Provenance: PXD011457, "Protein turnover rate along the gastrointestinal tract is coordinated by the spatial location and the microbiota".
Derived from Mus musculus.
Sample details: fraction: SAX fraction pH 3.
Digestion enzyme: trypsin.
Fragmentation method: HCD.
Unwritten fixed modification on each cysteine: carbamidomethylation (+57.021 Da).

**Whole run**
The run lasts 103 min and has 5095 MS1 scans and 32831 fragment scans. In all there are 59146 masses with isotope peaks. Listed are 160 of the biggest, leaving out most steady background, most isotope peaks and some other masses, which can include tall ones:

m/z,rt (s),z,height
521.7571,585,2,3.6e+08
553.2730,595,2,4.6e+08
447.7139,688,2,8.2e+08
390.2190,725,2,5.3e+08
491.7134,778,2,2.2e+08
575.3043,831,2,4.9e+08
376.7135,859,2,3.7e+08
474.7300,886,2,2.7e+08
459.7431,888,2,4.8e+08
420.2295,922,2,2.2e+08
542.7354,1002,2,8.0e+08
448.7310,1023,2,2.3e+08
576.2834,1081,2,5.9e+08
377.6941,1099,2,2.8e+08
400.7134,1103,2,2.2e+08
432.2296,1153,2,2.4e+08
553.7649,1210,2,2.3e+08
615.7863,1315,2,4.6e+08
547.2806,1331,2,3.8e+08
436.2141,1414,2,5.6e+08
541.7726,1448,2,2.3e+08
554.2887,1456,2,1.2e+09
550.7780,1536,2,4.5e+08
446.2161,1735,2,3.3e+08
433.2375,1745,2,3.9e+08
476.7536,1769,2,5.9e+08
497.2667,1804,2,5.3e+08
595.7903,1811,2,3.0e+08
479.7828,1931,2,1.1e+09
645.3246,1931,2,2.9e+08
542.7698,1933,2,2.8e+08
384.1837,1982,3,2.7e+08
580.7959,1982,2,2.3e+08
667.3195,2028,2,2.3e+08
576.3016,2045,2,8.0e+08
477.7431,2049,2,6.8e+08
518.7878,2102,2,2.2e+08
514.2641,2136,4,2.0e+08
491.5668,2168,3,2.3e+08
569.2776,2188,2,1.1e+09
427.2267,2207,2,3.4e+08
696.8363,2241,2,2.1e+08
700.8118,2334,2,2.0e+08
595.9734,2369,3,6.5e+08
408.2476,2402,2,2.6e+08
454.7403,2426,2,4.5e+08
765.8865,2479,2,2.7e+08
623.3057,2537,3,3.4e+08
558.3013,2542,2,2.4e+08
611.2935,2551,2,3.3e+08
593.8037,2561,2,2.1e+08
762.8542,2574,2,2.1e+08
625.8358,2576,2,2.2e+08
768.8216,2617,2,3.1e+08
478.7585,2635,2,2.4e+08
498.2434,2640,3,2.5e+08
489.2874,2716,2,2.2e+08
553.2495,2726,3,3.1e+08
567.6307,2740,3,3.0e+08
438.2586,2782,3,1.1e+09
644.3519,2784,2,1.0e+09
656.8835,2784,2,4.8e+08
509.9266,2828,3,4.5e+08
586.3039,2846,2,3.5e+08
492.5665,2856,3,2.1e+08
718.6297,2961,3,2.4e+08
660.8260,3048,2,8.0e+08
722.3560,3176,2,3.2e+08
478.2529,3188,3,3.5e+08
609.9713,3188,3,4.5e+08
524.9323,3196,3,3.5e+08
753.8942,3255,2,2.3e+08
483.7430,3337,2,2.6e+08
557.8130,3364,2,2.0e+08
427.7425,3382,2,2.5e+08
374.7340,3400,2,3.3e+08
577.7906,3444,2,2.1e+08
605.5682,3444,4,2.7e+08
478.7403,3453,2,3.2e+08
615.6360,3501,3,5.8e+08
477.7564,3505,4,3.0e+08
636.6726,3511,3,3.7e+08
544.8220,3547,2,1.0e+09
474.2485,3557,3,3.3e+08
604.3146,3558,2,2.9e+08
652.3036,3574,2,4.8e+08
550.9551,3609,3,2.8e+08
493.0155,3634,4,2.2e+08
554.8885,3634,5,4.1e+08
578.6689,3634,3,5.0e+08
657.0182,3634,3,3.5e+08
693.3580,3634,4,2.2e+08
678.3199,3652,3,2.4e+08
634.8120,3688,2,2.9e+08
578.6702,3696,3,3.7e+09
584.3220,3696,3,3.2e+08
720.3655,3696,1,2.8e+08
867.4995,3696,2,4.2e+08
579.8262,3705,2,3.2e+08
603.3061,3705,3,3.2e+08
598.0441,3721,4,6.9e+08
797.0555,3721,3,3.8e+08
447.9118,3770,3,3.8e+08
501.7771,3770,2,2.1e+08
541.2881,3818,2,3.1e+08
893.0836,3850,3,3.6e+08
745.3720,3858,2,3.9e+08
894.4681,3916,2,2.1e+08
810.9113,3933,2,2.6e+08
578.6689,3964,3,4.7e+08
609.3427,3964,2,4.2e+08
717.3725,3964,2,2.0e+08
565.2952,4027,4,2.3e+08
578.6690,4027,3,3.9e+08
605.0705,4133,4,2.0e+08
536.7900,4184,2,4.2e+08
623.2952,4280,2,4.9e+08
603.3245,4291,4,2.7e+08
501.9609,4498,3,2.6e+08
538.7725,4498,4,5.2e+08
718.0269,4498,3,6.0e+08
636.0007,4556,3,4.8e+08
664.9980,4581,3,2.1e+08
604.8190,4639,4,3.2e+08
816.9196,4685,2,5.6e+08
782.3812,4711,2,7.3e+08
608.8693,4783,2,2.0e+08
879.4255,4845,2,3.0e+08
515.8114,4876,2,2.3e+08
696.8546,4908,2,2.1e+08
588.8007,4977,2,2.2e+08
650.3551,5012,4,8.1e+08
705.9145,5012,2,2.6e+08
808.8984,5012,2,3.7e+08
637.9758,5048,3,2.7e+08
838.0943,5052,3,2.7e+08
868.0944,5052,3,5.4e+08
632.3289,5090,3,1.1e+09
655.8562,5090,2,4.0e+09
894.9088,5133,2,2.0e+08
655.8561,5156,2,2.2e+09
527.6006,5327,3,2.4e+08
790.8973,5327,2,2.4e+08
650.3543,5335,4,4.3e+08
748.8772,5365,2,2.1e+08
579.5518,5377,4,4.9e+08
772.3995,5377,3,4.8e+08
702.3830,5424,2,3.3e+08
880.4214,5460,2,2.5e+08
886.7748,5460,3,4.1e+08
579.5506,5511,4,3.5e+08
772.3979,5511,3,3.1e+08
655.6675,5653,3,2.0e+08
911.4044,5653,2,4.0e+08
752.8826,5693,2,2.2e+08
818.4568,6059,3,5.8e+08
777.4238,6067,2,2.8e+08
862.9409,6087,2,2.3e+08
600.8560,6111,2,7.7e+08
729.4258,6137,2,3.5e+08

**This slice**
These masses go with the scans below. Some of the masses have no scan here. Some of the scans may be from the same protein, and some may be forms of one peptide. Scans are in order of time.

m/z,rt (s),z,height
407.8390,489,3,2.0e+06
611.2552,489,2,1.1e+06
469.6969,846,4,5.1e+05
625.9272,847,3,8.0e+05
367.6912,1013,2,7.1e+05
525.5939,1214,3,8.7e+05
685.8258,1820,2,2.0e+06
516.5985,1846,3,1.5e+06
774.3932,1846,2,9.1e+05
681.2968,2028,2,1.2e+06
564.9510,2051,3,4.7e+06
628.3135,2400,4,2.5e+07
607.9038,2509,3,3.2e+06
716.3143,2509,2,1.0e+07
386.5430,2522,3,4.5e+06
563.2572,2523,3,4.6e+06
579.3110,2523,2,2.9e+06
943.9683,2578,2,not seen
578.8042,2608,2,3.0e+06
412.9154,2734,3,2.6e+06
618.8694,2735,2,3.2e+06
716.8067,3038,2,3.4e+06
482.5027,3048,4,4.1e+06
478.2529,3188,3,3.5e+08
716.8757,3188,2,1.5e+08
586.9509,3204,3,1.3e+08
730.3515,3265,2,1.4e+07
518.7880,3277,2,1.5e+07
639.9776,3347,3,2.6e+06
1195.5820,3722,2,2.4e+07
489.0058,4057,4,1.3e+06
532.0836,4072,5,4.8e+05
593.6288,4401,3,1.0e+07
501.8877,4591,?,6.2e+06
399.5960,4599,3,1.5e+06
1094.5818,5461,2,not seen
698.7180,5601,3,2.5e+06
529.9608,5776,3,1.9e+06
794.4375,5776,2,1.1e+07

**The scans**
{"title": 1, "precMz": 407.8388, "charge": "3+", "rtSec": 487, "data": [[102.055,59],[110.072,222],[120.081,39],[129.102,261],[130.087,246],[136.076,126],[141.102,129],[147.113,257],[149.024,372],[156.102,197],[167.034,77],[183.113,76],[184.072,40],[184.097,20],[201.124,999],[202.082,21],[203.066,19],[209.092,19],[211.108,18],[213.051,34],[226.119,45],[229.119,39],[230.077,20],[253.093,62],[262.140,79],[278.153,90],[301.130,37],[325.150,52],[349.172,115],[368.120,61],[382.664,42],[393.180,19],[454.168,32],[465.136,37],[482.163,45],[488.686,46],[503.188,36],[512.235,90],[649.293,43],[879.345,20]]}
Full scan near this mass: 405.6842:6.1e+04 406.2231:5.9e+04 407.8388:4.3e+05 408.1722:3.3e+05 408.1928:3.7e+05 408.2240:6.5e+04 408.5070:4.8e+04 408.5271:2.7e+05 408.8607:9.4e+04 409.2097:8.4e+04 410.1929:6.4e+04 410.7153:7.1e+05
Ranked matches:
1. DINDDHYSDK: 0.99
From: Mitochondrial ribonuclease P catalytic subunit (Prorp, Q8JZY4)
Assigned peaks: imm(H) 110.072 | y1-H2O 129.102 | y1-NH3 130.087 | imm(Y) 136.076 | y1 147.113 | a2 201.124 | int ND-CO 202.082 | int SD 203.066 | b2-H2O 211.108 | b2 229.119 | int ND 230.077 | int DH 253.093 | y2 262.140 | int HY 301.130 | y5++ 325.150 | y3 349.172 | int DDH 368.120 | y6++ 382.664 | int NDDH 482.163 | y8-NH3++ 488.686 | int DHYS 503.188 | y4 512.235 | y5 649.293 | y7 879.345

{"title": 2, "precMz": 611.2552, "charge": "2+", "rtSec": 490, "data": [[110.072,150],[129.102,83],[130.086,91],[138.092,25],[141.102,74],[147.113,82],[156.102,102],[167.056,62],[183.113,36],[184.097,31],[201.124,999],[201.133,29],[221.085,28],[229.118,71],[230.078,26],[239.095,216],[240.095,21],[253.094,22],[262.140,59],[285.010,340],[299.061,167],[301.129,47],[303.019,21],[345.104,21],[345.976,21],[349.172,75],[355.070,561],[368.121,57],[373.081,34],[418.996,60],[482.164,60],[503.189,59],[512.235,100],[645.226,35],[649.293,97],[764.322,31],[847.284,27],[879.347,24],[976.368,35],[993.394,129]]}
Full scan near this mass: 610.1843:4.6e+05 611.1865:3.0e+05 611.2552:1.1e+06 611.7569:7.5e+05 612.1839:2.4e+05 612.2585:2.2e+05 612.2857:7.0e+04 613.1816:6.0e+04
The same neutral mass as scan 1, at another charge and at about the same time. Shared peaks include scan 1's b2, y1, y2, y3, y4, y5 and y7.
Ranked matches:
1. DINDDHYSDK: 0.99
From: Mitochondrial ribonuclease P catalytic subunit (Prorp, Q8JZY4)
Assigned peaks: imm(H) 110.072 | y1-H2O 129.102 | y1-NH3 130.086 | y1 147.113 | a2 201.124 | b2 229.118 | int ND 230.078 | int DH 253.094 | y2 262.140 | int HY 301.129 | int NDD 345.104 | y3 349.172 | int DDH 368.121 | int NDDH 482.164 | int DHYS 503.189 | y4 512.235 | y5 649.293 | y6 764.322 | y7 879.347 | y8-NH3 976.368 | y8 993.394

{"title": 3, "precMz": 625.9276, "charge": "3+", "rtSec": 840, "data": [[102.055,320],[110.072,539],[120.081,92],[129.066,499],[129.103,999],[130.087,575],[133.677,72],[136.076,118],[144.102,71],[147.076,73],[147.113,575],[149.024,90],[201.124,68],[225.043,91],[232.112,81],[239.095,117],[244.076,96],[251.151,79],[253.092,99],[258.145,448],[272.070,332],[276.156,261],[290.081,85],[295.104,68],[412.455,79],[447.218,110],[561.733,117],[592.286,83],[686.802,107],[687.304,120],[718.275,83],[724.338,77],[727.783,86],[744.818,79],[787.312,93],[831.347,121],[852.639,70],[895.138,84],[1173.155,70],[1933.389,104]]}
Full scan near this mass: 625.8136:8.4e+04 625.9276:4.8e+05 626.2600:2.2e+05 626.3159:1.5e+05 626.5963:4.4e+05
Ranked matches:
1. ECVDHLSRDDEDEEK: 0.90
From: Wings apart-like protein homolog (Wapl, Q65Z40)
Assigned peaks: a1 102.055 | imm(H) 110.072 | y1-H2O 129.103 | y1-NH3 130.087 | y1 147.113 | int LS 201.124 | int HL 251.151 | int DH 253.092 | y2-H2O 258.145 | b2-H2O 272.070 | y2 276.156 | b2 290.081 | y9++ 561.733 | y11++ 686.802 | y11++ 13C 687.304 | b12-NH3++ 727.783

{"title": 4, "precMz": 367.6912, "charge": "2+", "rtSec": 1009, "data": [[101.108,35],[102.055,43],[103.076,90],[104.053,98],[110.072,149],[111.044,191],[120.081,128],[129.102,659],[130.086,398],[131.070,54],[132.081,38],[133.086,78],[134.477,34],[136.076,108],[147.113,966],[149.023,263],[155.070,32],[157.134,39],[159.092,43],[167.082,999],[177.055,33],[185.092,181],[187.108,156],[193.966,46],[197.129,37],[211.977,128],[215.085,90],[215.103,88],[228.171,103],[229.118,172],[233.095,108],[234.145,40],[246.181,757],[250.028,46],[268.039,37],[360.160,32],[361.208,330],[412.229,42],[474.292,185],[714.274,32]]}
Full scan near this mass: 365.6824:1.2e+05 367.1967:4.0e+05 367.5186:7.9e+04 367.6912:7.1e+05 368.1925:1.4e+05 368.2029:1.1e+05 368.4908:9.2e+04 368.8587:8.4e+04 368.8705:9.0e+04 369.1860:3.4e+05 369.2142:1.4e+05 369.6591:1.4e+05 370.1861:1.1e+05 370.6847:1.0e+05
Ranked matches:
1. SPTSDVK isolated at M+1: 0.20
2. KGGNGSSK: 0.15
Assigned peaks, taking the likeliest candidate: imm(K) 101.108 | y1-H2O 129.102 | y1-NH3 130.086 | y1 147.113 | b2-H2O 167.082 | b2 185.092 | int DV-CO 187.108 | int DV 215.103 | y2-H2O 228.171 | y2 246.181 | y3 361.208

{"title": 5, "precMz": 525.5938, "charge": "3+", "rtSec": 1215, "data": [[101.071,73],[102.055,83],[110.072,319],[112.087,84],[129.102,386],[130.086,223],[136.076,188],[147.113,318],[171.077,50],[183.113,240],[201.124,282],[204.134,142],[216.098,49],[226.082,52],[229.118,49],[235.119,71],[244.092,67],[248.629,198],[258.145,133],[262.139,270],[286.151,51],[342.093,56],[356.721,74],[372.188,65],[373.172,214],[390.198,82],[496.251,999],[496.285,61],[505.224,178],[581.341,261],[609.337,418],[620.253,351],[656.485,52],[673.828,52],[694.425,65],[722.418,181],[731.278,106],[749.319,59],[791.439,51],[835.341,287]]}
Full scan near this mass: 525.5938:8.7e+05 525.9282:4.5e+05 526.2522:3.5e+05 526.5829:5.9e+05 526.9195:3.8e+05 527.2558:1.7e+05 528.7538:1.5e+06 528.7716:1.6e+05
Ranked matches:
1. EVERLLSQDDQDK: 0.99
From: Ankyrin repeat domain-containing protein 27 (Ankrd27, Q3UMR0)
Assigned peaks: imm(Q) 101.071 | a1 102.055 | imm(R-NH3) 112.087 | y1-H2O 129.102 | y1-NH3 130.086 | y1 147.113 | a2 201.124 | int SQ 216.098 | b2 229.118 | int QD 244.092 | b4-H2O++ 248.629 | y2 262.139 | int ER 286.151 | y3-H2O 372.188 | y3-NH3 373.172 | y3 390.198 | b4-H2O 496.251 | y4 505.224 | b5-H2O 609.337 | y5 620.253 | y11++ 673.828 | b6-H2O 722.418 | y6-NH3 731.278 | y7 835.341

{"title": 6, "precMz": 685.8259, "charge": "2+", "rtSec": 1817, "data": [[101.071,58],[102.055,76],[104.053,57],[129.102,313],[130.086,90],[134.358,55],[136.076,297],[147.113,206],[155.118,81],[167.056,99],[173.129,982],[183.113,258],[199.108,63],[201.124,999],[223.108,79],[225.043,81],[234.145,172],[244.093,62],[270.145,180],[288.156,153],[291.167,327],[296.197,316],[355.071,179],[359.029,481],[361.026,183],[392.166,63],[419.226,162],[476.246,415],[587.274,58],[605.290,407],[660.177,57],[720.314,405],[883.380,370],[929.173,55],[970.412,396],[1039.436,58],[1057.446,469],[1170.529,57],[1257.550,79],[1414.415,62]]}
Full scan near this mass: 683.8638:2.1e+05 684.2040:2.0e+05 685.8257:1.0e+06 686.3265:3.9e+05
Ranked matches:
1. LSLSSYDEGQGSK: 0.99
From: HIG1 domain family member 1A, mitochondrial (Higd1a, Q9JLR9)
Assigned peaks: imm(Q) 101.071 | imm(E) 102.055 | y1-H2O 129.102 | y1-NH3 130.086 | imm(Y) 136.076 | y1 147.113 | a2 173.129 | b2-H2O 183.113 | b2 201.124 | y2 234.145 | int SLS-H2O 270.145 | int SLS 288.156 | y3 291.167 | b3-H2O 296.197 | y4 419.226 | y5 476.246 | y6-H2O 587.274 | y6 605.290 | y7 720.314 | y8 883.380 | y9 970.412 | y10-H2O 1039.436 | y10 1057.446 | y11 1170.529 | y12 1257.550

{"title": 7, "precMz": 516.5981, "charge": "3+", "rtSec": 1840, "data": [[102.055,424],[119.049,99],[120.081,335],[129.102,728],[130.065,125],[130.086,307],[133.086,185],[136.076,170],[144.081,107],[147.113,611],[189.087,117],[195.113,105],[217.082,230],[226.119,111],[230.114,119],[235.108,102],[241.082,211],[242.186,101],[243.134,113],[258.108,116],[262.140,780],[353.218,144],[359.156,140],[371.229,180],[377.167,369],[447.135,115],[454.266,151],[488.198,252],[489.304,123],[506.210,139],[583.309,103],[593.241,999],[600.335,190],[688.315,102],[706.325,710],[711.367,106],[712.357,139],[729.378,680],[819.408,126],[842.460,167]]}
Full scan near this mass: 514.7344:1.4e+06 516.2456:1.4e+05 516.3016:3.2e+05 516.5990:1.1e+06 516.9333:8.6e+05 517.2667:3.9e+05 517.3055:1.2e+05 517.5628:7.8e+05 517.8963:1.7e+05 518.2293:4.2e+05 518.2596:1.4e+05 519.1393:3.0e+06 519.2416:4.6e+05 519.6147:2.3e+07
Ranked matches:
1. KLETQEILSEDDK: 0.99
From: Bromodomain adjacent to zinc finger domain protein 2A (Baz2a, Q91YE5)
Assigned peaks: imm(E) 102.055 | y1-H2O 129.102 | y1-NH3 130.086 | y1 147.113 | y3++ 189.087 | int SE 217.082 | int TQ 230.114 | b2 242.186 | int LE 243.134 | int QE 258.108 | y2 262.140 | b3-H2O 353.218 | y3-H2O 359.156 | b3 371.229 | y3 377.167 | int SEDD 447.135 | b4-H2O 454.266 | y4-H2O 488.198 | y4 506.210 | b5-NH3 583.309 | y5 593.241 | b5 600.335 | y6-H2O 688.315 | y6 706.325 | b6-H2O 711.367 | b6-NH3 712.357 | b6 729.378 | y7 819.408 | b7 842.460

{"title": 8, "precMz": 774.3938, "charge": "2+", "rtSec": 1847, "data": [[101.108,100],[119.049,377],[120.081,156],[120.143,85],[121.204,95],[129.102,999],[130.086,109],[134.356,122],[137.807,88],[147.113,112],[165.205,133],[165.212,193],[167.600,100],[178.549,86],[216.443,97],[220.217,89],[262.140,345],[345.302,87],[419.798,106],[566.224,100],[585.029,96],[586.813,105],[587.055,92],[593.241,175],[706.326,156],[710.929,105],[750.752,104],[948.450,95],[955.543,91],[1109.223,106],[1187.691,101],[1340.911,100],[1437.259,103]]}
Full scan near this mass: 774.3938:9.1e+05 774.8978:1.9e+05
The same neutral mass as scan 7, at another charge and at about the same time. Shared peaks include that scan's y1, y2, y5 and y6.
Ranked matches:
1. KLETQEILSEDDK: 0.90
From: Bromodomain adjacent to zinc finger domain protein 2A (Baz2a, Q91YE5)
Assigned peaks: a1 101.108 | y1-H2O 129.102 | y1-NH3 130.086 | y1 147.113 | y2 262.140 | y5 593.241 | y6 706.326 | y8 948.450 | b8 955.543

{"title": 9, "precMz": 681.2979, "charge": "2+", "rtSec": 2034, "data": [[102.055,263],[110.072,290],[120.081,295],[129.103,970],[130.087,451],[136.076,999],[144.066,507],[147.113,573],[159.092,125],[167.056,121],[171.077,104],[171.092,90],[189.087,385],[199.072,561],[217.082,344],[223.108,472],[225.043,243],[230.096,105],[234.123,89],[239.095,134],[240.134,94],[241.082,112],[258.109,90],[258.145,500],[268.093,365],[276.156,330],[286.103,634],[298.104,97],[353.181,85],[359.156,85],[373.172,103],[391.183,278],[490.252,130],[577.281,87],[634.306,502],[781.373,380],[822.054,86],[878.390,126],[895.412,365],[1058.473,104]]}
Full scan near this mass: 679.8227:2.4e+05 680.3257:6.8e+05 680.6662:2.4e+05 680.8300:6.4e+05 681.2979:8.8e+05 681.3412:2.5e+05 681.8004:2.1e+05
Ranked matches:
1. DTSYNFGSVDEK: 0.99
From: Glycerol kinase 5 (Gk5, Q8BX05)
Assigned peaks: imm(E) 102.055 | imm(F) 120.081 | y1-H2O 129.103 | y1-NH3 130.087 | imm(Y) 136.076 | y1 147.113 | a2 189.087 | b2-H2O 199.072 | b2 217.082 | y2-H2O 258.145 | y2 276.156 | b3-H2O 286.103 | int GSVD 359.156 | y3-H2O 373.172 | y3 391.183 | y4 490.252 | y5 577.281 | y6 634.306 | y7 781.373 | y8-NH3 878.390 | y8 895.412 | y9 1058.473

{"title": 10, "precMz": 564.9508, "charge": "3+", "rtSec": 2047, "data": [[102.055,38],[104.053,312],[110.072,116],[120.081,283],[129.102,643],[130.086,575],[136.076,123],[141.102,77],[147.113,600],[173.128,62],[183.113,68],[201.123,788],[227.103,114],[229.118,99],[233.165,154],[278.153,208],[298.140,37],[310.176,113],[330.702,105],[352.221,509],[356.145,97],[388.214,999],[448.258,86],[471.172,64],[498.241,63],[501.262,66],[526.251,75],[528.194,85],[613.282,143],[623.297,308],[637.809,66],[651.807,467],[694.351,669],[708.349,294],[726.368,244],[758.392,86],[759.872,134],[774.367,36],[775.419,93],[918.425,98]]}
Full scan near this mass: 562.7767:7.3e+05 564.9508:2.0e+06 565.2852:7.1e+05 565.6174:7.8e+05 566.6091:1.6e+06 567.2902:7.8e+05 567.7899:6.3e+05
Ranked matches:
1. LFSRRDPEEDGLMK: 0.99
From: Cohesin subunit SA-2 (Stag2, O35638)
Assigned peaks: imm(E) 102.055 | imm(M) 104.053 | imm(F) 120.081 | y1-H2O 129.102 | y1-NH3 130.086 | y1 147.113 | int PE 227.103 | a2 233.165 | y2 278.153 | b5++ 330.702 | int PEE 356.145 | b6++ 388.214 | y4 448.258 | int DPEE 471.172 | b8++ 501.262 | int PEEDG 528.194 | b10++ 623.297 | b11++ 651.807 | b12++ 708.349 | b6-NH3 758.392 | b6 775.419 | y8 918.425

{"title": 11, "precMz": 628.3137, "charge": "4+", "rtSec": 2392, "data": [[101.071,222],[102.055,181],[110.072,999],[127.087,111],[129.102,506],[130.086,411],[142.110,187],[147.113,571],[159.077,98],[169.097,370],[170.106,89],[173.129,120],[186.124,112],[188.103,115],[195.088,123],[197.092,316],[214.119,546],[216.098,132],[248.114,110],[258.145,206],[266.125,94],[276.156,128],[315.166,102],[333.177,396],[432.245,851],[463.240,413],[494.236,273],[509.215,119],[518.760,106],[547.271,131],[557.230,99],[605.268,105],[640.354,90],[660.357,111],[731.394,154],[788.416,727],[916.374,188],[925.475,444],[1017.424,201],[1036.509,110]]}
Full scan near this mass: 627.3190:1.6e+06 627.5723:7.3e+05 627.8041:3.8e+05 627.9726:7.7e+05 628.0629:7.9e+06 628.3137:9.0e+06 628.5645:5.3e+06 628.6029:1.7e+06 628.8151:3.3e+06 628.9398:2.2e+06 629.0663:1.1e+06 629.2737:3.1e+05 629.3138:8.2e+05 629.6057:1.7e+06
Ranked matches:
1. VNTGTEDRQNDILQHGALDVGEK isolated at M+1: 0.98
From: Alpha-1,3-mannosyl-glycoprotein 4-beta-N-acetylglucosaminyltransferase C (Mgat4c, Q9D306)
Assigned peaks: imm(Q) 101.071 | imm(E) 102.055 | imm(H) 110.072 | y1-H2O 129.102 | y1-NH3 130.086 | y1 147.113 | int TG 159.077 | a2 186.124 | int NT-CO 188.103 | int HG 195.088 | b2-NH3 197.092 | b2 214.119 | int NT 216.098 | y2-H2O 258.145 | int QH 266.125 | y2 276.156 | b3 315.166 | y3 333.177 | y4 432.245 | y9++ 463.240 | y10-NH3++ 518.760 | y5 547.271 | y12++ 640.354 | y6 660.357 | y7 731.394 | y8 788.416 | y9 925.475 | y10-NH3 1036.509

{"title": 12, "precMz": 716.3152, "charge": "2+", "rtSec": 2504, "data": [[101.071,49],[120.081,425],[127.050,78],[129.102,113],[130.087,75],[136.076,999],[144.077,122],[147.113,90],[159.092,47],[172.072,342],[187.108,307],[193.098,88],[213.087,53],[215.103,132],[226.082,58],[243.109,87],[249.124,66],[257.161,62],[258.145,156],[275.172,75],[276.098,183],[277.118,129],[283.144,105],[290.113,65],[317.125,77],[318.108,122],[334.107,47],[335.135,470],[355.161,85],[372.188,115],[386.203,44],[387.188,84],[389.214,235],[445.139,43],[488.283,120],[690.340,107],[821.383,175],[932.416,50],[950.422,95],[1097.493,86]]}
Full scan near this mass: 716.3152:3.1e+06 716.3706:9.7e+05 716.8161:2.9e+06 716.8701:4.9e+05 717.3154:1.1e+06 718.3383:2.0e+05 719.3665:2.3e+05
Ranked matches:
1. NGYFEMSDVNQK: 0.99
From: Alpha-1,3-mannosyl-glycoprotein 4-beta-N-acetylglucosaminyltransferase C (Mgat4c, Q9D306)
Assigned peaks: imm(Q) 101.071 | imm(F) 120.081 | y1-H2O 129.102 | y1-NH3 130.087 | imm(Y) 136.076 | a2 144.077 | y1 147.113 | b2 172.072 | int DV-CO 187.108 | int DV 215.103 | int NQ 243.109 | int FE-CO 249.124 | y2-H2O 257.161 | y2-NH3 258.145 | y2 275.172 | int FE 277.118 | b3-H2O 317.125 | b3-NH3 318.108 | int MSD 334.107 | b3 335.135 | y3-NH3 372.188 | y3 389.214 | y4 488.283 | y6 690.340 | y7 821.383 | y8-H2O 932.416 | y8 950.422 | y9 1097.493

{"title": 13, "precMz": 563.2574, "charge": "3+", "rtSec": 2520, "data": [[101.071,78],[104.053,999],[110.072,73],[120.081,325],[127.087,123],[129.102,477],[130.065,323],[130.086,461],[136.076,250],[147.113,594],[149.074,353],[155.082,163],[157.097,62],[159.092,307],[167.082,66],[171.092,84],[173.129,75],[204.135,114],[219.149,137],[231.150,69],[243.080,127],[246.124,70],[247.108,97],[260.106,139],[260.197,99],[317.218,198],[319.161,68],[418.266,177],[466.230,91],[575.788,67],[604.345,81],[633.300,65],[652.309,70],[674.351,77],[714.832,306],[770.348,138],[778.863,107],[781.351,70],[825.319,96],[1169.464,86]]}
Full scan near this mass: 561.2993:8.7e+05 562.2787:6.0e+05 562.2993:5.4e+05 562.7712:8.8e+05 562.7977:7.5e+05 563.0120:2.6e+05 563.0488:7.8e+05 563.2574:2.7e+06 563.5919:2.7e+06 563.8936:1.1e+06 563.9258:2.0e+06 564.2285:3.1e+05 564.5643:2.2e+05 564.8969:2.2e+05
Ranked matches:
1. MQYDRTCEWTGLK: 0.99
From: WD repeat-containing protein 82 (Wdr82, Q8BFQ4)
Assigned peaks: imm(Q) 101.071 | imm(M) 104.053 | y1-H2O 129.102 | y1-NH3 130.086 | imm(Y) 136.076 | y1 147.113 | imm(W) 159.092 | b2-NH3 243.080 | b2 260.106 | y2 260.197 | y3 317.218 | y4 418.266 | y9++ 575.788 | y5 604.345 | y10++ 633.300 | y11++ 714.832 | y12-NH3++ 770.348 | y12++ 778.863

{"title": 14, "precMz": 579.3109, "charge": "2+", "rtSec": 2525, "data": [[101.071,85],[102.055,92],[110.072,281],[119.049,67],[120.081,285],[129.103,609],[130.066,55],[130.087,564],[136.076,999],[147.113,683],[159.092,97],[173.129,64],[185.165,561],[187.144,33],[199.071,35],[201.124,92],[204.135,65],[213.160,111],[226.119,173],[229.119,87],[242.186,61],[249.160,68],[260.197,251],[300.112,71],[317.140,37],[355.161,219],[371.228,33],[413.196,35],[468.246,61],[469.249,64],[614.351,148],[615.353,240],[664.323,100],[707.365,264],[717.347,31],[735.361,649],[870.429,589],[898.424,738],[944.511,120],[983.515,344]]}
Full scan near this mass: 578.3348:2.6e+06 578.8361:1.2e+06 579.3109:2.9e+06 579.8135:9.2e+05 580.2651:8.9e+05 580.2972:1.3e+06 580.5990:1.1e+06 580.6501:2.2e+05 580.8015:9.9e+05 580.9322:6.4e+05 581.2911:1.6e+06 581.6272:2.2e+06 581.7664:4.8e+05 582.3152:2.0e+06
Ranked matches:
1. CRIFSAYIK: 0.99
From: Actin-related protein 2/3 complex subunit 1B (Arpc1b, Q9WV32)
Assigned peaks: imm(F) 120.081 | y1-H2O 129.103 | y1-NH3 130.087 | imm(Y) 136.076 | y1 147.113 | y2-H2O 242.186 | y2 260.197 | b2-NH3 300.112 | b2 317.140 | b3-NH3 413.196 | b5 664.323 | a6 707.365 | b6-H2O 717.347 | b6 735.361 | a7 870.429 | b7 898.424

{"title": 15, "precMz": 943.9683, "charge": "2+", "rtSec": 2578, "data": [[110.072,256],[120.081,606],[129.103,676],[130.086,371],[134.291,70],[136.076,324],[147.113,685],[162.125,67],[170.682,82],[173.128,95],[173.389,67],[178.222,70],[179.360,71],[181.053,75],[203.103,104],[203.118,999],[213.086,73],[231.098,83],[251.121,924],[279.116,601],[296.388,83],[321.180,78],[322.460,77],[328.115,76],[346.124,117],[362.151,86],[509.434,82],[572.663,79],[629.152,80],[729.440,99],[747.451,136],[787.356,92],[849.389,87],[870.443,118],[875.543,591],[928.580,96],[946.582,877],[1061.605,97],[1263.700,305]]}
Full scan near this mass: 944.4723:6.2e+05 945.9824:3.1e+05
Ranked matches:
1. FMTEDTTDAPFRLSKK: 0.90
From: Leukocyte elastase inhibitor A (Serpinb1a, Q9D154)
Assigned peaks: imm(F) 120.081 | y1-H2O 129.103 | y1-NH3 130.086 | y1 147.113 | int TT 203.103 | int TE-H2O 213.086 | int TE 231.098 | a2 251.121 | b2 279.116 | int TED-H2O 328.115 | int TED 346.124 | b3-H2O 362.151 | int PFRLSK 729.440 | y15++ 870.443 | y7 875.543 | y8-H2O 928.580 | y8 946.582 | y9 1061.605 | y11 1263.700

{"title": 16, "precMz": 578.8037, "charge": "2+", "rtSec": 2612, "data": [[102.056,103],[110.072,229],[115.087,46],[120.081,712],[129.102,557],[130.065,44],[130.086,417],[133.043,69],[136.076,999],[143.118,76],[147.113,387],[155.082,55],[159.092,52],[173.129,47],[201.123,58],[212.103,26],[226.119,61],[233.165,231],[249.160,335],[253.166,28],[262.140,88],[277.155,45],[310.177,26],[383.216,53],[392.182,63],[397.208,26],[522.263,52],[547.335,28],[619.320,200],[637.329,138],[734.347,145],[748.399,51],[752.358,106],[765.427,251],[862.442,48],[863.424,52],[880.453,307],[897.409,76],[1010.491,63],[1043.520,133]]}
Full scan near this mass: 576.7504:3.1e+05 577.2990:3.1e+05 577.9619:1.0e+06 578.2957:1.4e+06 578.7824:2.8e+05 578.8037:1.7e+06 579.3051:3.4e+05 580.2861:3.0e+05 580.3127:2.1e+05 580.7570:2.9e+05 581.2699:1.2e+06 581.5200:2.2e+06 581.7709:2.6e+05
Ranked matches:
1. LYDLRSFDK: 0.99
From: WD repeat-containing protein 82 (Wdr82, Q8BFQ4)
Assigned peaks: imm(F) 120.081 | y1-H2O 129.102 | y1-NH3 130.086 | imm(Y) 136.076 | y1 147.113 | a2 249.160 | y2 262.140 | b2 277.155 | y6++ 383.216 | b3 392.182 | y8++ 522.263 | b6 748.399 | y6 765.427 | y7-H2O 862.442 | y7-NH3 863.424 | y7 880.453 | b8 1010.491 | y8 1043.520

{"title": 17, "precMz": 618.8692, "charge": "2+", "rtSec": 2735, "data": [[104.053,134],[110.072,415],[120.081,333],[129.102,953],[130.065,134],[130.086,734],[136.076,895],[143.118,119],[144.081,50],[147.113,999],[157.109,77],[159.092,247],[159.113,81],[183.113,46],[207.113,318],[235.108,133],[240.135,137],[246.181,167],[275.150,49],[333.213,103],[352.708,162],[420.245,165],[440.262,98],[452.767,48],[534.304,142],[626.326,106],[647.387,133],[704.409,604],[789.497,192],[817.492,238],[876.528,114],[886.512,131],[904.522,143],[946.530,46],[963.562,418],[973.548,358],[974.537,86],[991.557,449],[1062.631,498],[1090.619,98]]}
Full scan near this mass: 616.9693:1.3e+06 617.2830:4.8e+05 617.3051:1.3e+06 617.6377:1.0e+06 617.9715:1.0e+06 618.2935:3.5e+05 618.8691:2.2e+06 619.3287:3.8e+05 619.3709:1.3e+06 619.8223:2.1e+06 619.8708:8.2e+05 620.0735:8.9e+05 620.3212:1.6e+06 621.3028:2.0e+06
Ranked matches:
1. RYLTIGLSSVK: 0.99
From: Alpha-1,3-mannosyl-glycoprotein 4-beta-N-acetylglucosaminyltransferase C (Mgat4c, Q9D306)
Assigned peaks: y1-H2O 129.102 | y1-NH3 130.086 | imm(Y) 136.076 | y1 147.113 | y2 246.181 | y3 333.213 | b6++ 352.708 | y4 420.245 | b8++ 452.767 | b4 534.304 | b5 647.387 | b6 704.409 | a7 789.497 | b7 817.492 | a8 876.528 | b8-H2O 886.512 | b8 904.522 | a9 963.562 | b9-H2O 973.548 | b9-NH3 974.537 | b9 991.557 | a10 1062.631 | b10 1090.619

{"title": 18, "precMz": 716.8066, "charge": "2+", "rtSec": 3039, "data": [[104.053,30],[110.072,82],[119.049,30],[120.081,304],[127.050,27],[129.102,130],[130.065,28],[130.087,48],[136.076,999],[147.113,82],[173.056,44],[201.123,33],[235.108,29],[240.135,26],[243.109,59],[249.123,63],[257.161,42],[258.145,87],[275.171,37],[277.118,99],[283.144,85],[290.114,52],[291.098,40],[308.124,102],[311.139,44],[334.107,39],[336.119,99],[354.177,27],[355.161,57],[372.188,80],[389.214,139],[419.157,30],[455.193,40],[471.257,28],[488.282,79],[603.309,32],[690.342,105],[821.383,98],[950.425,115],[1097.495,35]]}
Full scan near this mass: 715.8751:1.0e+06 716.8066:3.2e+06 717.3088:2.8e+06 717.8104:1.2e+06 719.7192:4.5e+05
Against scan 12, the neutral mass is about 0.98 Da heavier. Recurring here: that scan's y1, y2, y3, y4, y6, y7, y8 and y9. Shifted by that mass: that scan's b2 to 173.056, b3 to 336.119.
Ranked matches:
1. N[Deamidated]GYFEMSDVNQK: 0.98
From: Alpha-1,3-mannosyl-glycoprotein 4-beta-N-acetylglucosaminyltransferase C (Mgat4c, Q9D306)
Assigned peaks: imm(M) 104.053 | imm(F) 120.081 | y1-H2O 129.102 | y1-NH3 130.087 | imm(Y) 136.076 | y1 147.113 | b2 173.056 | int NQ 243.109 | int FE-CO 249.123 | y2-H2O 257.161 | y2-NH3 258.145 | y2 275.171 | int FE 277.118 | int YF-CO 283.144 | a3 308.124 | int YF 311.139 | int MSD 334.107 | b3 336.119 | y3-NH3 372.188 | y3 389.214 | y4-NH3 471.257 | y4 488.282 | y5 603.309 | y6 690.342 | y7 821.383 | y8 950.425 | y9 1097.495

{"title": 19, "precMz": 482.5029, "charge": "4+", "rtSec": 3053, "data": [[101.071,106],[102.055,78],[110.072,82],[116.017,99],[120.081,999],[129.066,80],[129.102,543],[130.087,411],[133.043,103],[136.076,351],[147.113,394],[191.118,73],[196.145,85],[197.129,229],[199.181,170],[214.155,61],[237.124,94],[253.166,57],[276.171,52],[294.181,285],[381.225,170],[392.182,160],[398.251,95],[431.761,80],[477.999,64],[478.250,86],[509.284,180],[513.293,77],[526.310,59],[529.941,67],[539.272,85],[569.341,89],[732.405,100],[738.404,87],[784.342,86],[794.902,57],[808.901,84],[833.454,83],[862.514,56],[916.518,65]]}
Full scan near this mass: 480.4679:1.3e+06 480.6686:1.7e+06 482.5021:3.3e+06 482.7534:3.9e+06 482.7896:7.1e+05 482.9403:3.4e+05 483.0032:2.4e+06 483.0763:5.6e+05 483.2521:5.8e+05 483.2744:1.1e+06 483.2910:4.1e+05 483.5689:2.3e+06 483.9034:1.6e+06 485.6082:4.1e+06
Ranked matches:
1. QIRQCDTYLRLGEFK: 0.90
From: Alpha-1,3-mannosyl-glycoprotein 4-beta-N-acetylglucosaminyltransferase C (Mgat4c, Q9D306)
Assigned peaks: a1 101.071 | imm(E) 102.055 | imm(F) 120.081 | y1-H2O 129.102 | y1-NH3 130.087 | imm(C(cam)) 133.043 | imm(Y) 136.076 | y1 147.113 | b3-NH3++ 191.118 | a2 214.155 | y2-H2O 276.171 | y2 294.181 | b3-NH3 381.225 | b6-H2O++ 392.182 | b3 398.251 | y7++ 431.761 | p-H2O++++ 477.999 | p-NH3++++ 478.250 | b4-NH3 509.284 | y8++ 513.293 | b4 526.310 | y6-NH3 732.405 | b6-NH3 784.342 | b13-NH3++ 808.901 | y7 862.514

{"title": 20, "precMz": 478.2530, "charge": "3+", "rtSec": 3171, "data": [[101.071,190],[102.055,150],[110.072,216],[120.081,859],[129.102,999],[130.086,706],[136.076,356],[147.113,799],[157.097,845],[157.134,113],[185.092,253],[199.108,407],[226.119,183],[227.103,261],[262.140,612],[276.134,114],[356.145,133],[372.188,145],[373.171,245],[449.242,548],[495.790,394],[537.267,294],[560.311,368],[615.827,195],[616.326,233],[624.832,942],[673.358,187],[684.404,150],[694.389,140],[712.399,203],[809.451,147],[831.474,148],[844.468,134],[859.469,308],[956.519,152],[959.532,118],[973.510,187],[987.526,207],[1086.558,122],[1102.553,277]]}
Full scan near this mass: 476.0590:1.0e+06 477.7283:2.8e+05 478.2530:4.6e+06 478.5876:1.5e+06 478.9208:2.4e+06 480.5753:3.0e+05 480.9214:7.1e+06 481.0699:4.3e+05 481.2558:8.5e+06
Ranked matches:
1. SPEELRAIFQDK: 0.99
From: Thiosulfate sulfurtransferase (Tst, P52196)
Assigned peaks: imm(Q) 101.071 | imm(E) 102.055 | imm(F) 120.081 | y1-H2O 129.102 | y1-NH3 130.086 | y1 147.113 | a2 157.097 | b2 185.092 | int PE-CO 199.108 | int PE 227.103 | y2 262.140 | int FQ 276.134 | int PEE 356.145 | y3-H2O 372.188 | y3-NH3 373.171 | y11+++ 449.242 | y8++ 495.790 | y4 537.267 | y9++ 560.311 | y10-H2O++ 615.827 | y10-H2O++ 13C 616.326 | y10++ 624.832 | y11++ 673.358

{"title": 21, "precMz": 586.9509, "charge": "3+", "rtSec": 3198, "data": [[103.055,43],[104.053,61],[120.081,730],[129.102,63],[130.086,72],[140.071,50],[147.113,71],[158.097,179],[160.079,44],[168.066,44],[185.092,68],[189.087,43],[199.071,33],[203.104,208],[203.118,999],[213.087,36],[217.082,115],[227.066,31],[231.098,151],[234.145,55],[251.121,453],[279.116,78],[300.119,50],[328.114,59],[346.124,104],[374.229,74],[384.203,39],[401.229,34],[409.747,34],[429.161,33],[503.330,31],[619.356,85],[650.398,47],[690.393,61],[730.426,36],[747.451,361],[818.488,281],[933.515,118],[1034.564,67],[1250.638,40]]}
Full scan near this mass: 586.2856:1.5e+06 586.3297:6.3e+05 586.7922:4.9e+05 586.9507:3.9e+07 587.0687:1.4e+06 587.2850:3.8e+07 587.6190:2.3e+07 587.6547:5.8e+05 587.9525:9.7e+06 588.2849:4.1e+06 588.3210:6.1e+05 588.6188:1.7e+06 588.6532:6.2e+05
Against scan 15, this peptide measures about 128.09 Da lighter. The peaks in common include scan 15's b2 and y1. Moved by the same mass: that scan's y7 to 747.451 (y6 here), y8 to 818.488 (y7 here), y9 to 933.515 (y8 here).
Ranked matches:
1. FMTEDTTDAPFRLSK: 0.99
From: Leukocyte elastase inhibitor A (Serpinb1a, Q9D154)
Assigned peaks: imm(M) 104.053 | imm(F) 120.081 | y1-H2O 129.102 | y1-NH3 130.086 | y1 147.113 | int TT-H2O 185.092 | int DT-CO 189.087 | int DT-H2O 199.071 | int TT 203.104 | int TE-H2O 213.087 | int DT 217.082 | int TE 231.098 | y2 234.145 | a2 251.121 | b2 279.116 | int TED-H2O 328.114 | int TED 346.124 | y6++ 374.229 | int PFR 401.229 | y7++ 409.747 | y4 503.330 | y5 650.398 | y6-NH3 730.426 | y6 747.451 | y7 818.488 | y8 933.515 | y9 1034.564 | y11 1250.638

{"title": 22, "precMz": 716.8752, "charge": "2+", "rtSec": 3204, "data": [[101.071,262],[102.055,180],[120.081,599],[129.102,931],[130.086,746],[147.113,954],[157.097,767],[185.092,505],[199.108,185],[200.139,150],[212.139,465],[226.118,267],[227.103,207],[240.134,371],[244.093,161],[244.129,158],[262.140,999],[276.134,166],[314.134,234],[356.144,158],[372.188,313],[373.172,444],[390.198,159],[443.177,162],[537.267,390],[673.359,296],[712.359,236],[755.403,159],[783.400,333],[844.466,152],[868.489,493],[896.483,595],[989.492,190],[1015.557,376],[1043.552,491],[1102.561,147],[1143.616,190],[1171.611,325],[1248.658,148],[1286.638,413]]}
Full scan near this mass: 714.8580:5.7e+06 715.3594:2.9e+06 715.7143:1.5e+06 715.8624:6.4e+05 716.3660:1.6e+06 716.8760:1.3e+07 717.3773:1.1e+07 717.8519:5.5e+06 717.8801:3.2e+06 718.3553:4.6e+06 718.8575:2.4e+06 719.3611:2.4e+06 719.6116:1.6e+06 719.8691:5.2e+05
Same neutral mass as scan 20, in a different charge state. The peaks in common include scan 20's b2, y1, y2, y4 and y11++.
Ranked matches:
1. SPEELRAIFQDK: 0.99
From: Thiosulfate sulfurtransferase (Tst, P52196)
Assigned peaks: imm(Q) 101.071 | imm(E) 102.055 | imm(F) 120.081 | y1-H2O 129.102 | y1-NH3 130.086 | y1 147.113 | a2 157.097 | b2 185.092 | int PE-CO 199.108 | int PE 227.103 | int QD 244.093 | y2-H2O 244.129 | y2 262.140 | int FQ 276.134 | b3 314.134 | int PEE 356.144 | y3-H2O 372.188 | y3-NH3 373.172 | y3 390.198 | b4 443.177 | y4 537.267 | y11++ 673.359 | b6 712.359 | a7 755.403 | b7 783.400 | a8 868.489 | b8 896.483 | a9 1015.557 | b9 1043.552 | a10 1143.616 | b10 1171.611 | y10 1248.658 | b11 1286.638

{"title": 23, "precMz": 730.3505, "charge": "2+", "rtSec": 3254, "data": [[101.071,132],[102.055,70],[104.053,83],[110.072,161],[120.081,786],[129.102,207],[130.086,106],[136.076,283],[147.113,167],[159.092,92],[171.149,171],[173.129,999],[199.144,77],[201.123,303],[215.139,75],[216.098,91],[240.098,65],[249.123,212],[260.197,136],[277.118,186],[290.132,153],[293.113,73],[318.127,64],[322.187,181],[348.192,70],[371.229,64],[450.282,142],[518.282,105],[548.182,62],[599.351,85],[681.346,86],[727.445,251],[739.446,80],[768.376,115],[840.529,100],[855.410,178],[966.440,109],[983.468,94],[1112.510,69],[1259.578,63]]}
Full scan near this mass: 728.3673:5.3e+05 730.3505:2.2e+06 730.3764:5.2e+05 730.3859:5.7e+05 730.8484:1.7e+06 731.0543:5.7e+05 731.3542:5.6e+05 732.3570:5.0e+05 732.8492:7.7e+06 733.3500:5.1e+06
Ranked matches:
1. SIFEQSSYEELK: 0.99
From: Alpha-1,3-mannosyl-glycoprotein 4-beta-N-acetylglucosaminyltransferase C (Mgat4c, Q9D306)
Assigned peaks: imm(Q) 101.071 | imm(E) 102.055 | imm(F) 120.081 | y1-H2O 129.102 | y1-NH3 130.086 | imm(Y) 136.076 | y1 147.113 | a2 173.129 | b2 201.123 | int QS 216.098 | int FE-CO 249.123 | y2 260.197 | int FE 277.118 | int YE 293.113 | b3 348.192 | y3-H2O 371.229 | y4 518.282 | y5 681.346 | y6 768.376 | y7 855.410 | y8-NH3 966.440 | y8 983.468 | y9 1112.510 | y10 1259.578

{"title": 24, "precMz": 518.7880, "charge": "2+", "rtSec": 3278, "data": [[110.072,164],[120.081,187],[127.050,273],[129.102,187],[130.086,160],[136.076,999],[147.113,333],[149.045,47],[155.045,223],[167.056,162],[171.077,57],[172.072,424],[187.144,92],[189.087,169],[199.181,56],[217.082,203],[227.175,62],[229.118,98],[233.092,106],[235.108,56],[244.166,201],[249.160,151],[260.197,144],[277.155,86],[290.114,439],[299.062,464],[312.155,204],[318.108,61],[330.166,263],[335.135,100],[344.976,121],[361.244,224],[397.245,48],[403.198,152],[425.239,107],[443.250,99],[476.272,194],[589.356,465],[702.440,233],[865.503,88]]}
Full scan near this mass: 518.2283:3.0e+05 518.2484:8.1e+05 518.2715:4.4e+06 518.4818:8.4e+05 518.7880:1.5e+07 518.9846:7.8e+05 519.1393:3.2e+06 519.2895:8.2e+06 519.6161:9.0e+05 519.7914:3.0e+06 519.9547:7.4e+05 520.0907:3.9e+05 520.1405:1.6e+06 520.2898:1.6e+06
Ranked matches:
1. GNYLLDTIK: 0.99
From: Alpha-1,3-mannosyl-glycoprotein 4-beta-N-acetylglucosaminyltransferase C (Mgat4c, Q9D306)
Assigned peaks: y1-H2O 129.102 | y1-NH3 130.086 | imm(Y) 136.076 | y1 147.113 | b2-NH3 155.045 | b2 172.072 | int DT-CO 189.087 | int LL-CO 199.181 | int DT 217.082 | int LL 227.175 | int LD 229.118 | int YL-CO 249.160 | y2 260.197 | int YL 277.155 | int LDT-H2O 312.155 | b3-NH3 318.108 | int LDT 330.166 | b3 335.135 | y3 361.244 | int LLDT 443.250 | y4 476.272 | y5 589.356 | y6 702.440 | y7 865.503

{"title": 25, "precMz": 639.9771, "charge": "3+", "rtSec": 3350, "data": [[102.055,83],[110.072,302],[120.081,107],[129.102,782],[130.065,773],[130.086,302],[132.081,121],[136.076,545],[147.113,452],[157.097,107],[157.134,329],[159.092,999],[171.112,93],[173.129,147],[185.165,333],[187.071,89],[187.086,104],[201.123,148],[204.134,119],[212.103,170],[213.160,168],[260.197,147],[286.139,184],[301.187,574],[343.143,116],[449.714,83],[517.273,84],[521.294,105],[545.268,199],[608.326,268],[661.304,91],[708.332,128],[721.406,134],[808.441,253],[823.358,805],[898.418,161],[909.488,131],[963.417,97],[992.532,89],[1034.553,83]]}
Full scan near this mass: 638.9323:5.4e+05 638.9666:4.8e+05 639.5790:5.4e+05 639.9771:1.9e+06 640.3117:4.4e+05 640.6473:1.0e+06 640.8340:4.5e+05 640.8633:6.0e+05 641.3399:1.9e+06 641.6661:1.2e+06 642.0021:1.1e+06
Ranked matches:
1. RTESAYDWTSLSSSSIK: 0.99
From: Ras association (RalGDS/AF-6) and pleckstrin homology domains 1 (Raph1, F2Z3U3)
Assigned peaks: imm(E) 102.055 | y1-H2O 129.102 | y1-NH3 130.086 | imm(Y) 136.076 | y1 147.113 | imm(W) 159.092 | int SL-CO 173.129 | int SL 201.123 | y2 260.197 | a5 517.273 | y5 521.294 | b5 545.268 | y6 608.326 | b6 708.332 | y7 721.406 | y8 808.441 | b7 823.358 | y9 909.488

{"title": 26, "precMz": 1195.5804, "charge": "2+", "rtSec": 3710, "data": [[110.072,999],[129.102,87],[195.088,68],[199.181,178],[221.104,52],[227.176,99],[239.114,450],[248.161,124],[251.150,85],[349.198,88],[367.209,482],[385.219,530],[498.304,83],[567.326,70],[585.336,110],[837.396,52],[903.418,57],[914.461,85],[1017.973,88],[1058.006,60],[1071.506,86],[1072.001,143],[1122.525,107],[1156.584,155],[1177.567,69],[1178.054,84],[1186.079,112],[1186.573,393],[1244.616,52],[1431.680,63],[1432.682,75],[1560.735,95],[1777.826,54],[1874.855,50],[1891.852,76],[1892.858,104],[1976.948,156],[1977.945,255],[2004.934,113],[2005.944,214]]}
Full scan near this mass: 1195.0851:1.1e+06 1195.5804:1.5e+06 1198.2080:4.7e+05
Ranked matches:
1. LLEGEESRLESGMQNMSIHTK isolated at M+1: 0.90
From: Keratin, type II cytoskeletal 8 (Krt8, P11679) (or a close relative)
Assigned peaks: imm(H) 110.072 | y1-H2O 129.102 | a2 199.181 | int HT-H2O 221.104 | b2 227.176 | int HT 239.114 | y2 248.161 | int IH 251.150 | y3-H2O 367.209 | y3 385.219 | y4 498.304 | y5-H2O 567.326 | y5 585.336 | b15++ 837.396 | b8 914.461 | b19++ 1071.506 | b19++ 13C 1072.001 | b10 1156.584 | p-H2O++ 1186.079 | p-NH3++ 1186.573 | b13 1431.680 | b13 13C 1432.682 | b17 1891.852 | b17 13C 1892.858 | a18 1976.948 | a18 13C 1977.945 | b18 2004.934 | b18 13C 2005.944

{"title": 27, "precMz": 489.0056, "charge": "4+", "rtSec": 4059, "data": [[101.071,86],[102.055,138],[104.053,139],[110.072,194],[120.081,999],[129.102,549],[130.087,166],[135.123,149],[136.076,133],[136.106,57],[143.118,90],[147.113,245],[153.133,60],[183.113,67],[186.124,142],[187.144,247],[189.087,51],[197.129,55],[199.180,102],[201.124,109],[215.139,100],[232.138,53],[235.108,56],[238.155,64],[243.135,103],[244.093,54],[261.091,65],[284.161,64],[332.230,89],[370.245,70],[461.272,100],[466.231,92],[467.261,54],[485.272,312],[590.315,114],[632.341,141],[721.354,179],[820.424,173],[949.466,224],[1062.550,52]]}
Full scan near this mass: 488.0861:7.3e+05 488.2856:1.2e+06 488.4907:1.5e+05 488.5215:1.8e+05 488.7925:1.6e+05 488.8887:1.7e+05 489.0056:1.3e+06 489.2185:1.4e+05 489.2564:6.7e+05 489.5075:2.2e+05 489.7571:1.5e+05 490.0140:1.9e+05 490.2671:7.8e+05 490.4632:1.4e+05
Ranked matches:
1. KLQDFASTIEVMEEGKK: 0.99
From: Myosin-11 (Myh11, O08638)
Assigned peaks: imm(Q) 101.071 | imm(E) 102.055 | imm(M) 104.053 | imm(F) 120.081 | y1-H2O 129.102 | y1-NH3 130.087 | y1 147.113 | int GK 186.124 | int TI-CO 187.144 | int ST 189.087 | int TI-H2O 197.129 | int TI 215.139 | int IE 243.135 | int QD 244.093 | int ME 261.091 | y3 332.230 | b3 370.245 | y4 461.272 | y8-H2O++ 466.231 | b4-H2O 467.261 | b4 485.272 | y5 590.315 | b5 632.341 | y6 721.354 | y7 820.424 | y8 949.466 | y9 1062.550

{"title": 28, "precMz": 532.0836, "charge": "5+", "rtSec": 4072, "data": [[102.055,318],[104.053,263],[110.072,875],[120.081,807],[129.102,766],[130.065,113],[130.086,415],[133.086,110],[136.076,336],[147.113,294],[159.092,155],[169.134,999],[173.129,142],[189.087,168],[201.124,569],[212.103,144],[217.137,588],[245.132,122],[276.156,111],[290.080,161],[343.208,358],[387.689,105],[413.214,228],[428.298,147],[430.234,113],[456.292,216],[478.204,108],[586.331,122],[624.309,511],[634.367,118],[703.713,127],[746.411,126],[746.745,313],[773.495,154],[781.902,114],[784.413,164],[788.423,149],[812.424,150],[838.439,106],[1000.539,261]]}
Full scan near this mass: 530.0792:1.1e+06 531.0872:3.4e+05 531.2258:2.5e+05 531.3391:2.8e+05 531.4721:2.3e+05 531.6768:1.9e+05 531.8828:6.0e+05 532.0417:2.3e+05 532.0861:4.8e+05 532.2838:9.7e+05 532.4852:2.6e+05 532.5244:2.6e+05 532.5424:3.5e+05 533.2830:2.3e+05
Ranked matches:
1. LMTTLRNTTPNFVRCIIPNHEK isolated at M+1: 0.90
From: a variant or close relative of Myosin-11 (Myh11, O08638)
Assigned peaks: imm(E) 102.055 | imm(M) 104.053 | imm(H) 110.072 | imm(F) 120.081 | y1-H2O 129.102 | y1-NH3 130.086 | y1 147.113 | a2 217.137 | b2 245.132 | y2 276.156 | y3 413.214 | int PNHE 478.204 | y5 624.309 | y13++ 812.424

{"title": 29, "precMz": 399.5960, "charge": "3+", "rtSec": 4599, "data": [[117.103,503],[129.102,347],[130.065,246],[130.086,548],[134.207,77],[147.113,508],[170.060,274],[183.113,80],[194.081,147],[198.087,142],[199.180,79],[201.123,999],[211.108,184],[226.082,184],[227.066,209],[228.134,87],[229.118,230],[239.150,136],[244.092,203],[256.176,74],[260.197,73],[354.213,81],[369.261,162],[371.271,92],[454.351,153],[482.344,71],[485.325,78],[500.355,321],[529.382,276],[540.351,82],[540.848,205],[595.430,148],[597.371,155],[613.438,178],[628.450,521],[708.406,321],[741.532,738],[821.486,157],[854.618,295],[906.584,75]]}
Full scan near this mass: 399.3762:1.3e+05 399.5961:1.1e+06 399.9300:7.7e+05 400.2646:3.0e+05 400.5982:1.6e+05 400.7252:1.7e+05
Ranked matches:
1. VQDLLVRLLK: 0.99
From: Bromodomain adjacent to zinc finger domain protein 2A (Baz2a, Q91YE5)
Assigned peaks: y1-H2O 129.102 | y1-NH3 130.086 | y1 147.113 | b2-NH3 211.108 | b2 228.134 | y2 260.197 | int LVR 369.261 | y6++ 371.271 | int LLVR 482.344 | y8++ 485.325 | y4 529.382 | y9-H2O++ 540.351 | y9-NH3++ 540.848 | y5 628.450 | y6 741.532 | y7 854.618

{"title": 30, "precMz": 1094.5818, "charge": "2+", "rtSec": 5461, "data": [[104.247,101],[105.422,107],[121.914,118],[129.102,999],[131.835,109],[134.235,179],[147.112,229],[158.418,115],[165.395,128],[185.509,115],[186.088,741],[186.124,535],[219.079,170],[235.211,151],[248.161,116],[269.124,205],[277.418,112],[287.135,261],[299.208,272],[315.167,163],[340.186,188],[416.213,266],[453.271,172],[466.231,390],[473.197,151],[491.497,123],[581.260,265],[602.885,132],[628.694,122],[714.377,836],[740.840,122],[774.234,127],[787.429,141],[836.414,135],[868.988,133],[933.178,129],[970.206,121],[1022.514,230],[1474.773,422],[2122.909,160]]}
Ranked matches:
1. GQTEGKIPELLSVGVVDSMTK: 0.99
From: Leukocyte elastase inhibitor A (Serpinb1a, Q9D154)
Assigned peaks: y1-H2O 129.102 | y1 147.112 | b2 186.088 | int GK 186.124 | int SM 219.079 | y2 248.161 | b3-H2O 269.124 | b3 287.135 | int GKI 299.208 | int EGK 315.167 | int IPE 340.186 | int TEGK 416.213 | int IPEL 453.271 | y4 466.231 | b5 473.197 | y5 581.260 | b7 714.377 | y8 836.414 | y10 1022.514 | y14 1474.773

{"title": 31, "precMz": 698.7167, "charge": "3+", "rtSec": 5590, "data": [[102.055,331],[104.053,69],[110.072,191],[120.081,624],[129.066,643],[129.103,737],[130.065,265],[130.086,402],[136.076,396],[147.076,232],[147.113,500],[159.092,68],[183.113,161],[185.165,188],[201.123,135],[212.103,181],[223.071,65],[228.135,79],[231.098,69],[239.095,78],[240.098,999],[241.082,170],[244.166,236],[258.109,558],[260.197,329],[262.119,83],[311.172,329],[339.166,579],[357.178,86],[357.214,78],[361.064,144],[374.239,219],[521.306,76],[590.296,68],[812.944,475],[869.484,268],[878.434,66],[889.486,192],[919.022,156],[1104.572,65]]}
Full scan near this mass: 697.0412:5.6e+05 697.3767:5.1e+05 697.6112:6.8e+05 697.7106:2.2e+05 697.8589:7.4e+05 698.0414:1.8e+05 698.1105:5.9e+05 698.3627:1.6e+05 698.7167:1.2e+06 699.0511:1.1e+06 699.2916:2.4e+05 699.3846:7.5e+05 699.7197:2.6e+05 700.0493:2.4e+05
Ranked matches:
1. EQVLSVSRAFQINTFNLK: 0.90
From: Lysosome-associated membrane glycoprotein 2 (Lamp2, P17047)
Assigned peaks: a1 102.055 | imm(F) 120.081 | y1-H2O 129.103 | y1-NH3 130.086 | y1 147.113 | int LS-H2O 183.113 | int LS 201.123 | int QV 228.135 | b2-H2O 240.098 | b2-NH3 241.082 | b2 258.109 | y2 260.197 | int FN 262.119 | b3-H2O 339.166 | b3 357.178 | y3-NH3 357.214 | y3 374.239 | y4 521.306 | y14++ 812.944 | y15++ 869.484 | y16++ 919.022

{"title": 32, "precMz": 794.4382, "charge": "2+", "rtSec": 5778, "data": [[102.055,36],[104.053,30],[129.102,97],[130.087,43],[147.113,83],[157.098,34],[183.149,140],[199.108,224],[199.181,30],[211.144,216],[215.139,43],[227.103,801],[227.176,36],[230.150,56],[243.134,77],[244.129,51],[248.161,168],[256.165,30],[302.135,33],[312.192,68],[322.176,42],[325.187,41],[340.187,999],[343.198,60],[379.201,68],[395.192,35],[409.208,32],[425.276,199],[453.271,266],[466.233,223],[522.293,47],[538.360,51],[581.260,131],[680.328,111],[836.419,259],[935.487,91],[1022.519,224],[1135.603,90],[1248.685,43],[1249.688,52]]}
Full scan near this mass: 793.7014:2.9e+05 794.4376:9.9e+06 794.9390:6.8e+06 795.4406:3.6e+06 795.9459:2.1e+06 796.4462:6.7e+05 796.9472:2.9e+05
Relative to scan 30, the neutral mass is about 600.29 Da lighter. The peaks in common include that scan's y1, y2, y4, y5, y8 and y10.
Ranked matches:
1. IPELLSVGVVDSMTK: 0.99
From: Leukocyte elastase inhibitor A (Serpinb1a, Q9D154)
Assigned peaks: imm(E) 102.055 | imm(M) 104.053 | y1-H2O 129.102 | y1-NH3 130.087 | y1 147.113 | int VG 157.098 | a2 183.149 | int PE-CO 199.108 | int LL-CO 199.181 | b2 211.144 | int EL-CO 215.139 | int PE 227.103 | int LL 227.176 | y2-H2O 230.150 | int EL 243.134 | int SVG 244.129 | y2 248.161 | int VGV 256.165 | int VDS 302.135 | a3 312.192 | b3-H2O 322.176 | b3 340.187 | int SVGV 343.198 | y3 379.201 | a4 425.276 | b4 453.271 | y4 466.233 | y5 581.260 | y6 680.328 | y8 836.419 | y9 935.487 | y10 1022.519 | y11 1135.603 | y12 1248.685 | y12 13C 1249.688

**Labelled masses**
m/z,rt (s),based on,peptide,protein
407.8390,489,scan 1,DINDDHYSDK,Prorp
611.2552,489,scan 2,DINDDHYSDK,Prorp
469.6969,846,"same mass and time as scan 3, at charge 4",ECVDHLSRDDEDEEK,Wapl
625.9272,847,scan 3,ECVDHLSRDDEDEEK,Wapl
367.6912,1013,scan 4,SPTSDVK isolated at M+1 (only a guess),-
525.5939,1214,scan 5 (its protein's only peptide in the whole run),EVERLLSQDDQDK,Ankrd27 (rests on one peptide)
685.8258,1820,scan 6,LSLSSYDEGQGSK,Higd1a
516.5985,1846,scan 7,KLETQEILSEDDK,Baz2a
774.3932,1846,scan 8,KLETQEILSEDDK,Baz2a
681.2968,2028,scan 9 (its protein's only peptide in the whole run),DTSYNFGSVDEK,Gk5 (rests on one peptide)
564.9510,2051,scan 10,LFSRRDPEEDGLMK,Stag2
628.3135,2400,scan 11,VNTGTEDRQNDILQHGALDVGEK isolated at M+1,Mgat4c
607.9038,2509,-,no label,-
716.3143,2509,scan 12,NGYFEMSDVNQK,Mgat4c
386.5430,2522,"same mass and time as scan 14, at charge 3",CRIFSAYIK,Arpc1b
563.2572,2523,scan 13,MQYDRTCEWTGLK,Wdr82
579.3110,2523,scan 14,CRIFSAYIK,Arpc1b
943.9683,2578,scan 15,FMTEDTTDAPFRLSKK,Serpinb1a
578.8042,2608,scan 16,LYDLRSFDK,Wdr82
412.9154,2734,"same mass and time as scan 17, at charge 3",RYLTIGLSSVK,Mgat4c
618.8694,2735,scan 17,RYLTIGLSSVK,Mgat4c
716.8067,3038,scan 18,N[Deamidated]GYFEMSDVNQK,Mgat4c
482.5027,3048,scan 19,QIRQCDTYLRLGEFK,Mgat4c
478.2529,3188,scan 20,SPEELRAIFQDK,Tst
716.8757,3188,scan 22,SPEELRAIFQDK,Tst
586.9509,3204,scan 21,FMTEDTTDAPFRLSK,Serpinb1a
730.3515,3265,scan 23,SIFEQSSYEELK,Mgat4c
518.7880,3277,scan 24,GNYLLDTIK,Mgat4c
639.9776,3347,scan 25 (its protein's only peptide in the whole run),RTESAYDWTSLSSSSIK,Raph1 (rests on one peptide)
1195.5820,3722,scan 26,LLEGEESRLESGMQNMSIHTK isolated at M+1,Krt8 (or a close relative)
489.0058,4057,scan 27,KLQDFASTIEVMEEGKK,Myh11
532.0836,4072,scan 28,LMTTLRNTTPNFVRCIIPNHEK isolated at M+1,a variant or close relative of Myh11
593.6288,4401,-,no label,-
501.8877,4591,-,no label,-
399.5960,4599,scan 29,VQDLLVRLLK,Baz2a
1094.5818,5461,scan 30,GQTEGKIPELLSVGVVDSMTK,Serpinb1a
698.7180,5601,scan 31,EQVLSVSRAFQINTFNLK,Lamp2
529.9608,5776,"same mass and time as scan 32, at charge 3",IPELLSVGVVDSMTK,Serpinb1a
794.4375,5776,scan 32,IPELLSVGVVDSMTK,Serpinb1a

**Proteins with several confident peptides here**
- Scans 7, 8 and 29: 2 peptides of Bromodomain adjacent to zinc finger domain protein 2A (Baz2a, Q91YE5). These scans cover residues 687-699 and 887-896 of its 1889 residues.
- Scans 11, 12, 17, 18, 19, 23 and 24: 6 peptides of Alpha-1,3-mannosyl-glycoprotein 4-beta-N-acetylglucosaminyltransferase C (Mgat4c, Q9D306). These scans cover residues 99-109, 113-133, 394-416 and 422-448 of its 478 residues.
- Scans 13 and 16: 2 peptides of WD repeat-containing protein 82 (Wdr82, Q8BFQ4). These scans cover residues 173-181 and 189-201 of its 313 residues.
- Scans 15, 21, 30 and 32: 4 peptides of Leukocyte elastase inhibitor A (Serpinb1a, Q9D154). These scans cover residues 138-158 and 175-190 of its 379 residues.
- Scans 27 and 28: 2 peptides of Myosin-11 (Myh11, O08638) or of its close relatives.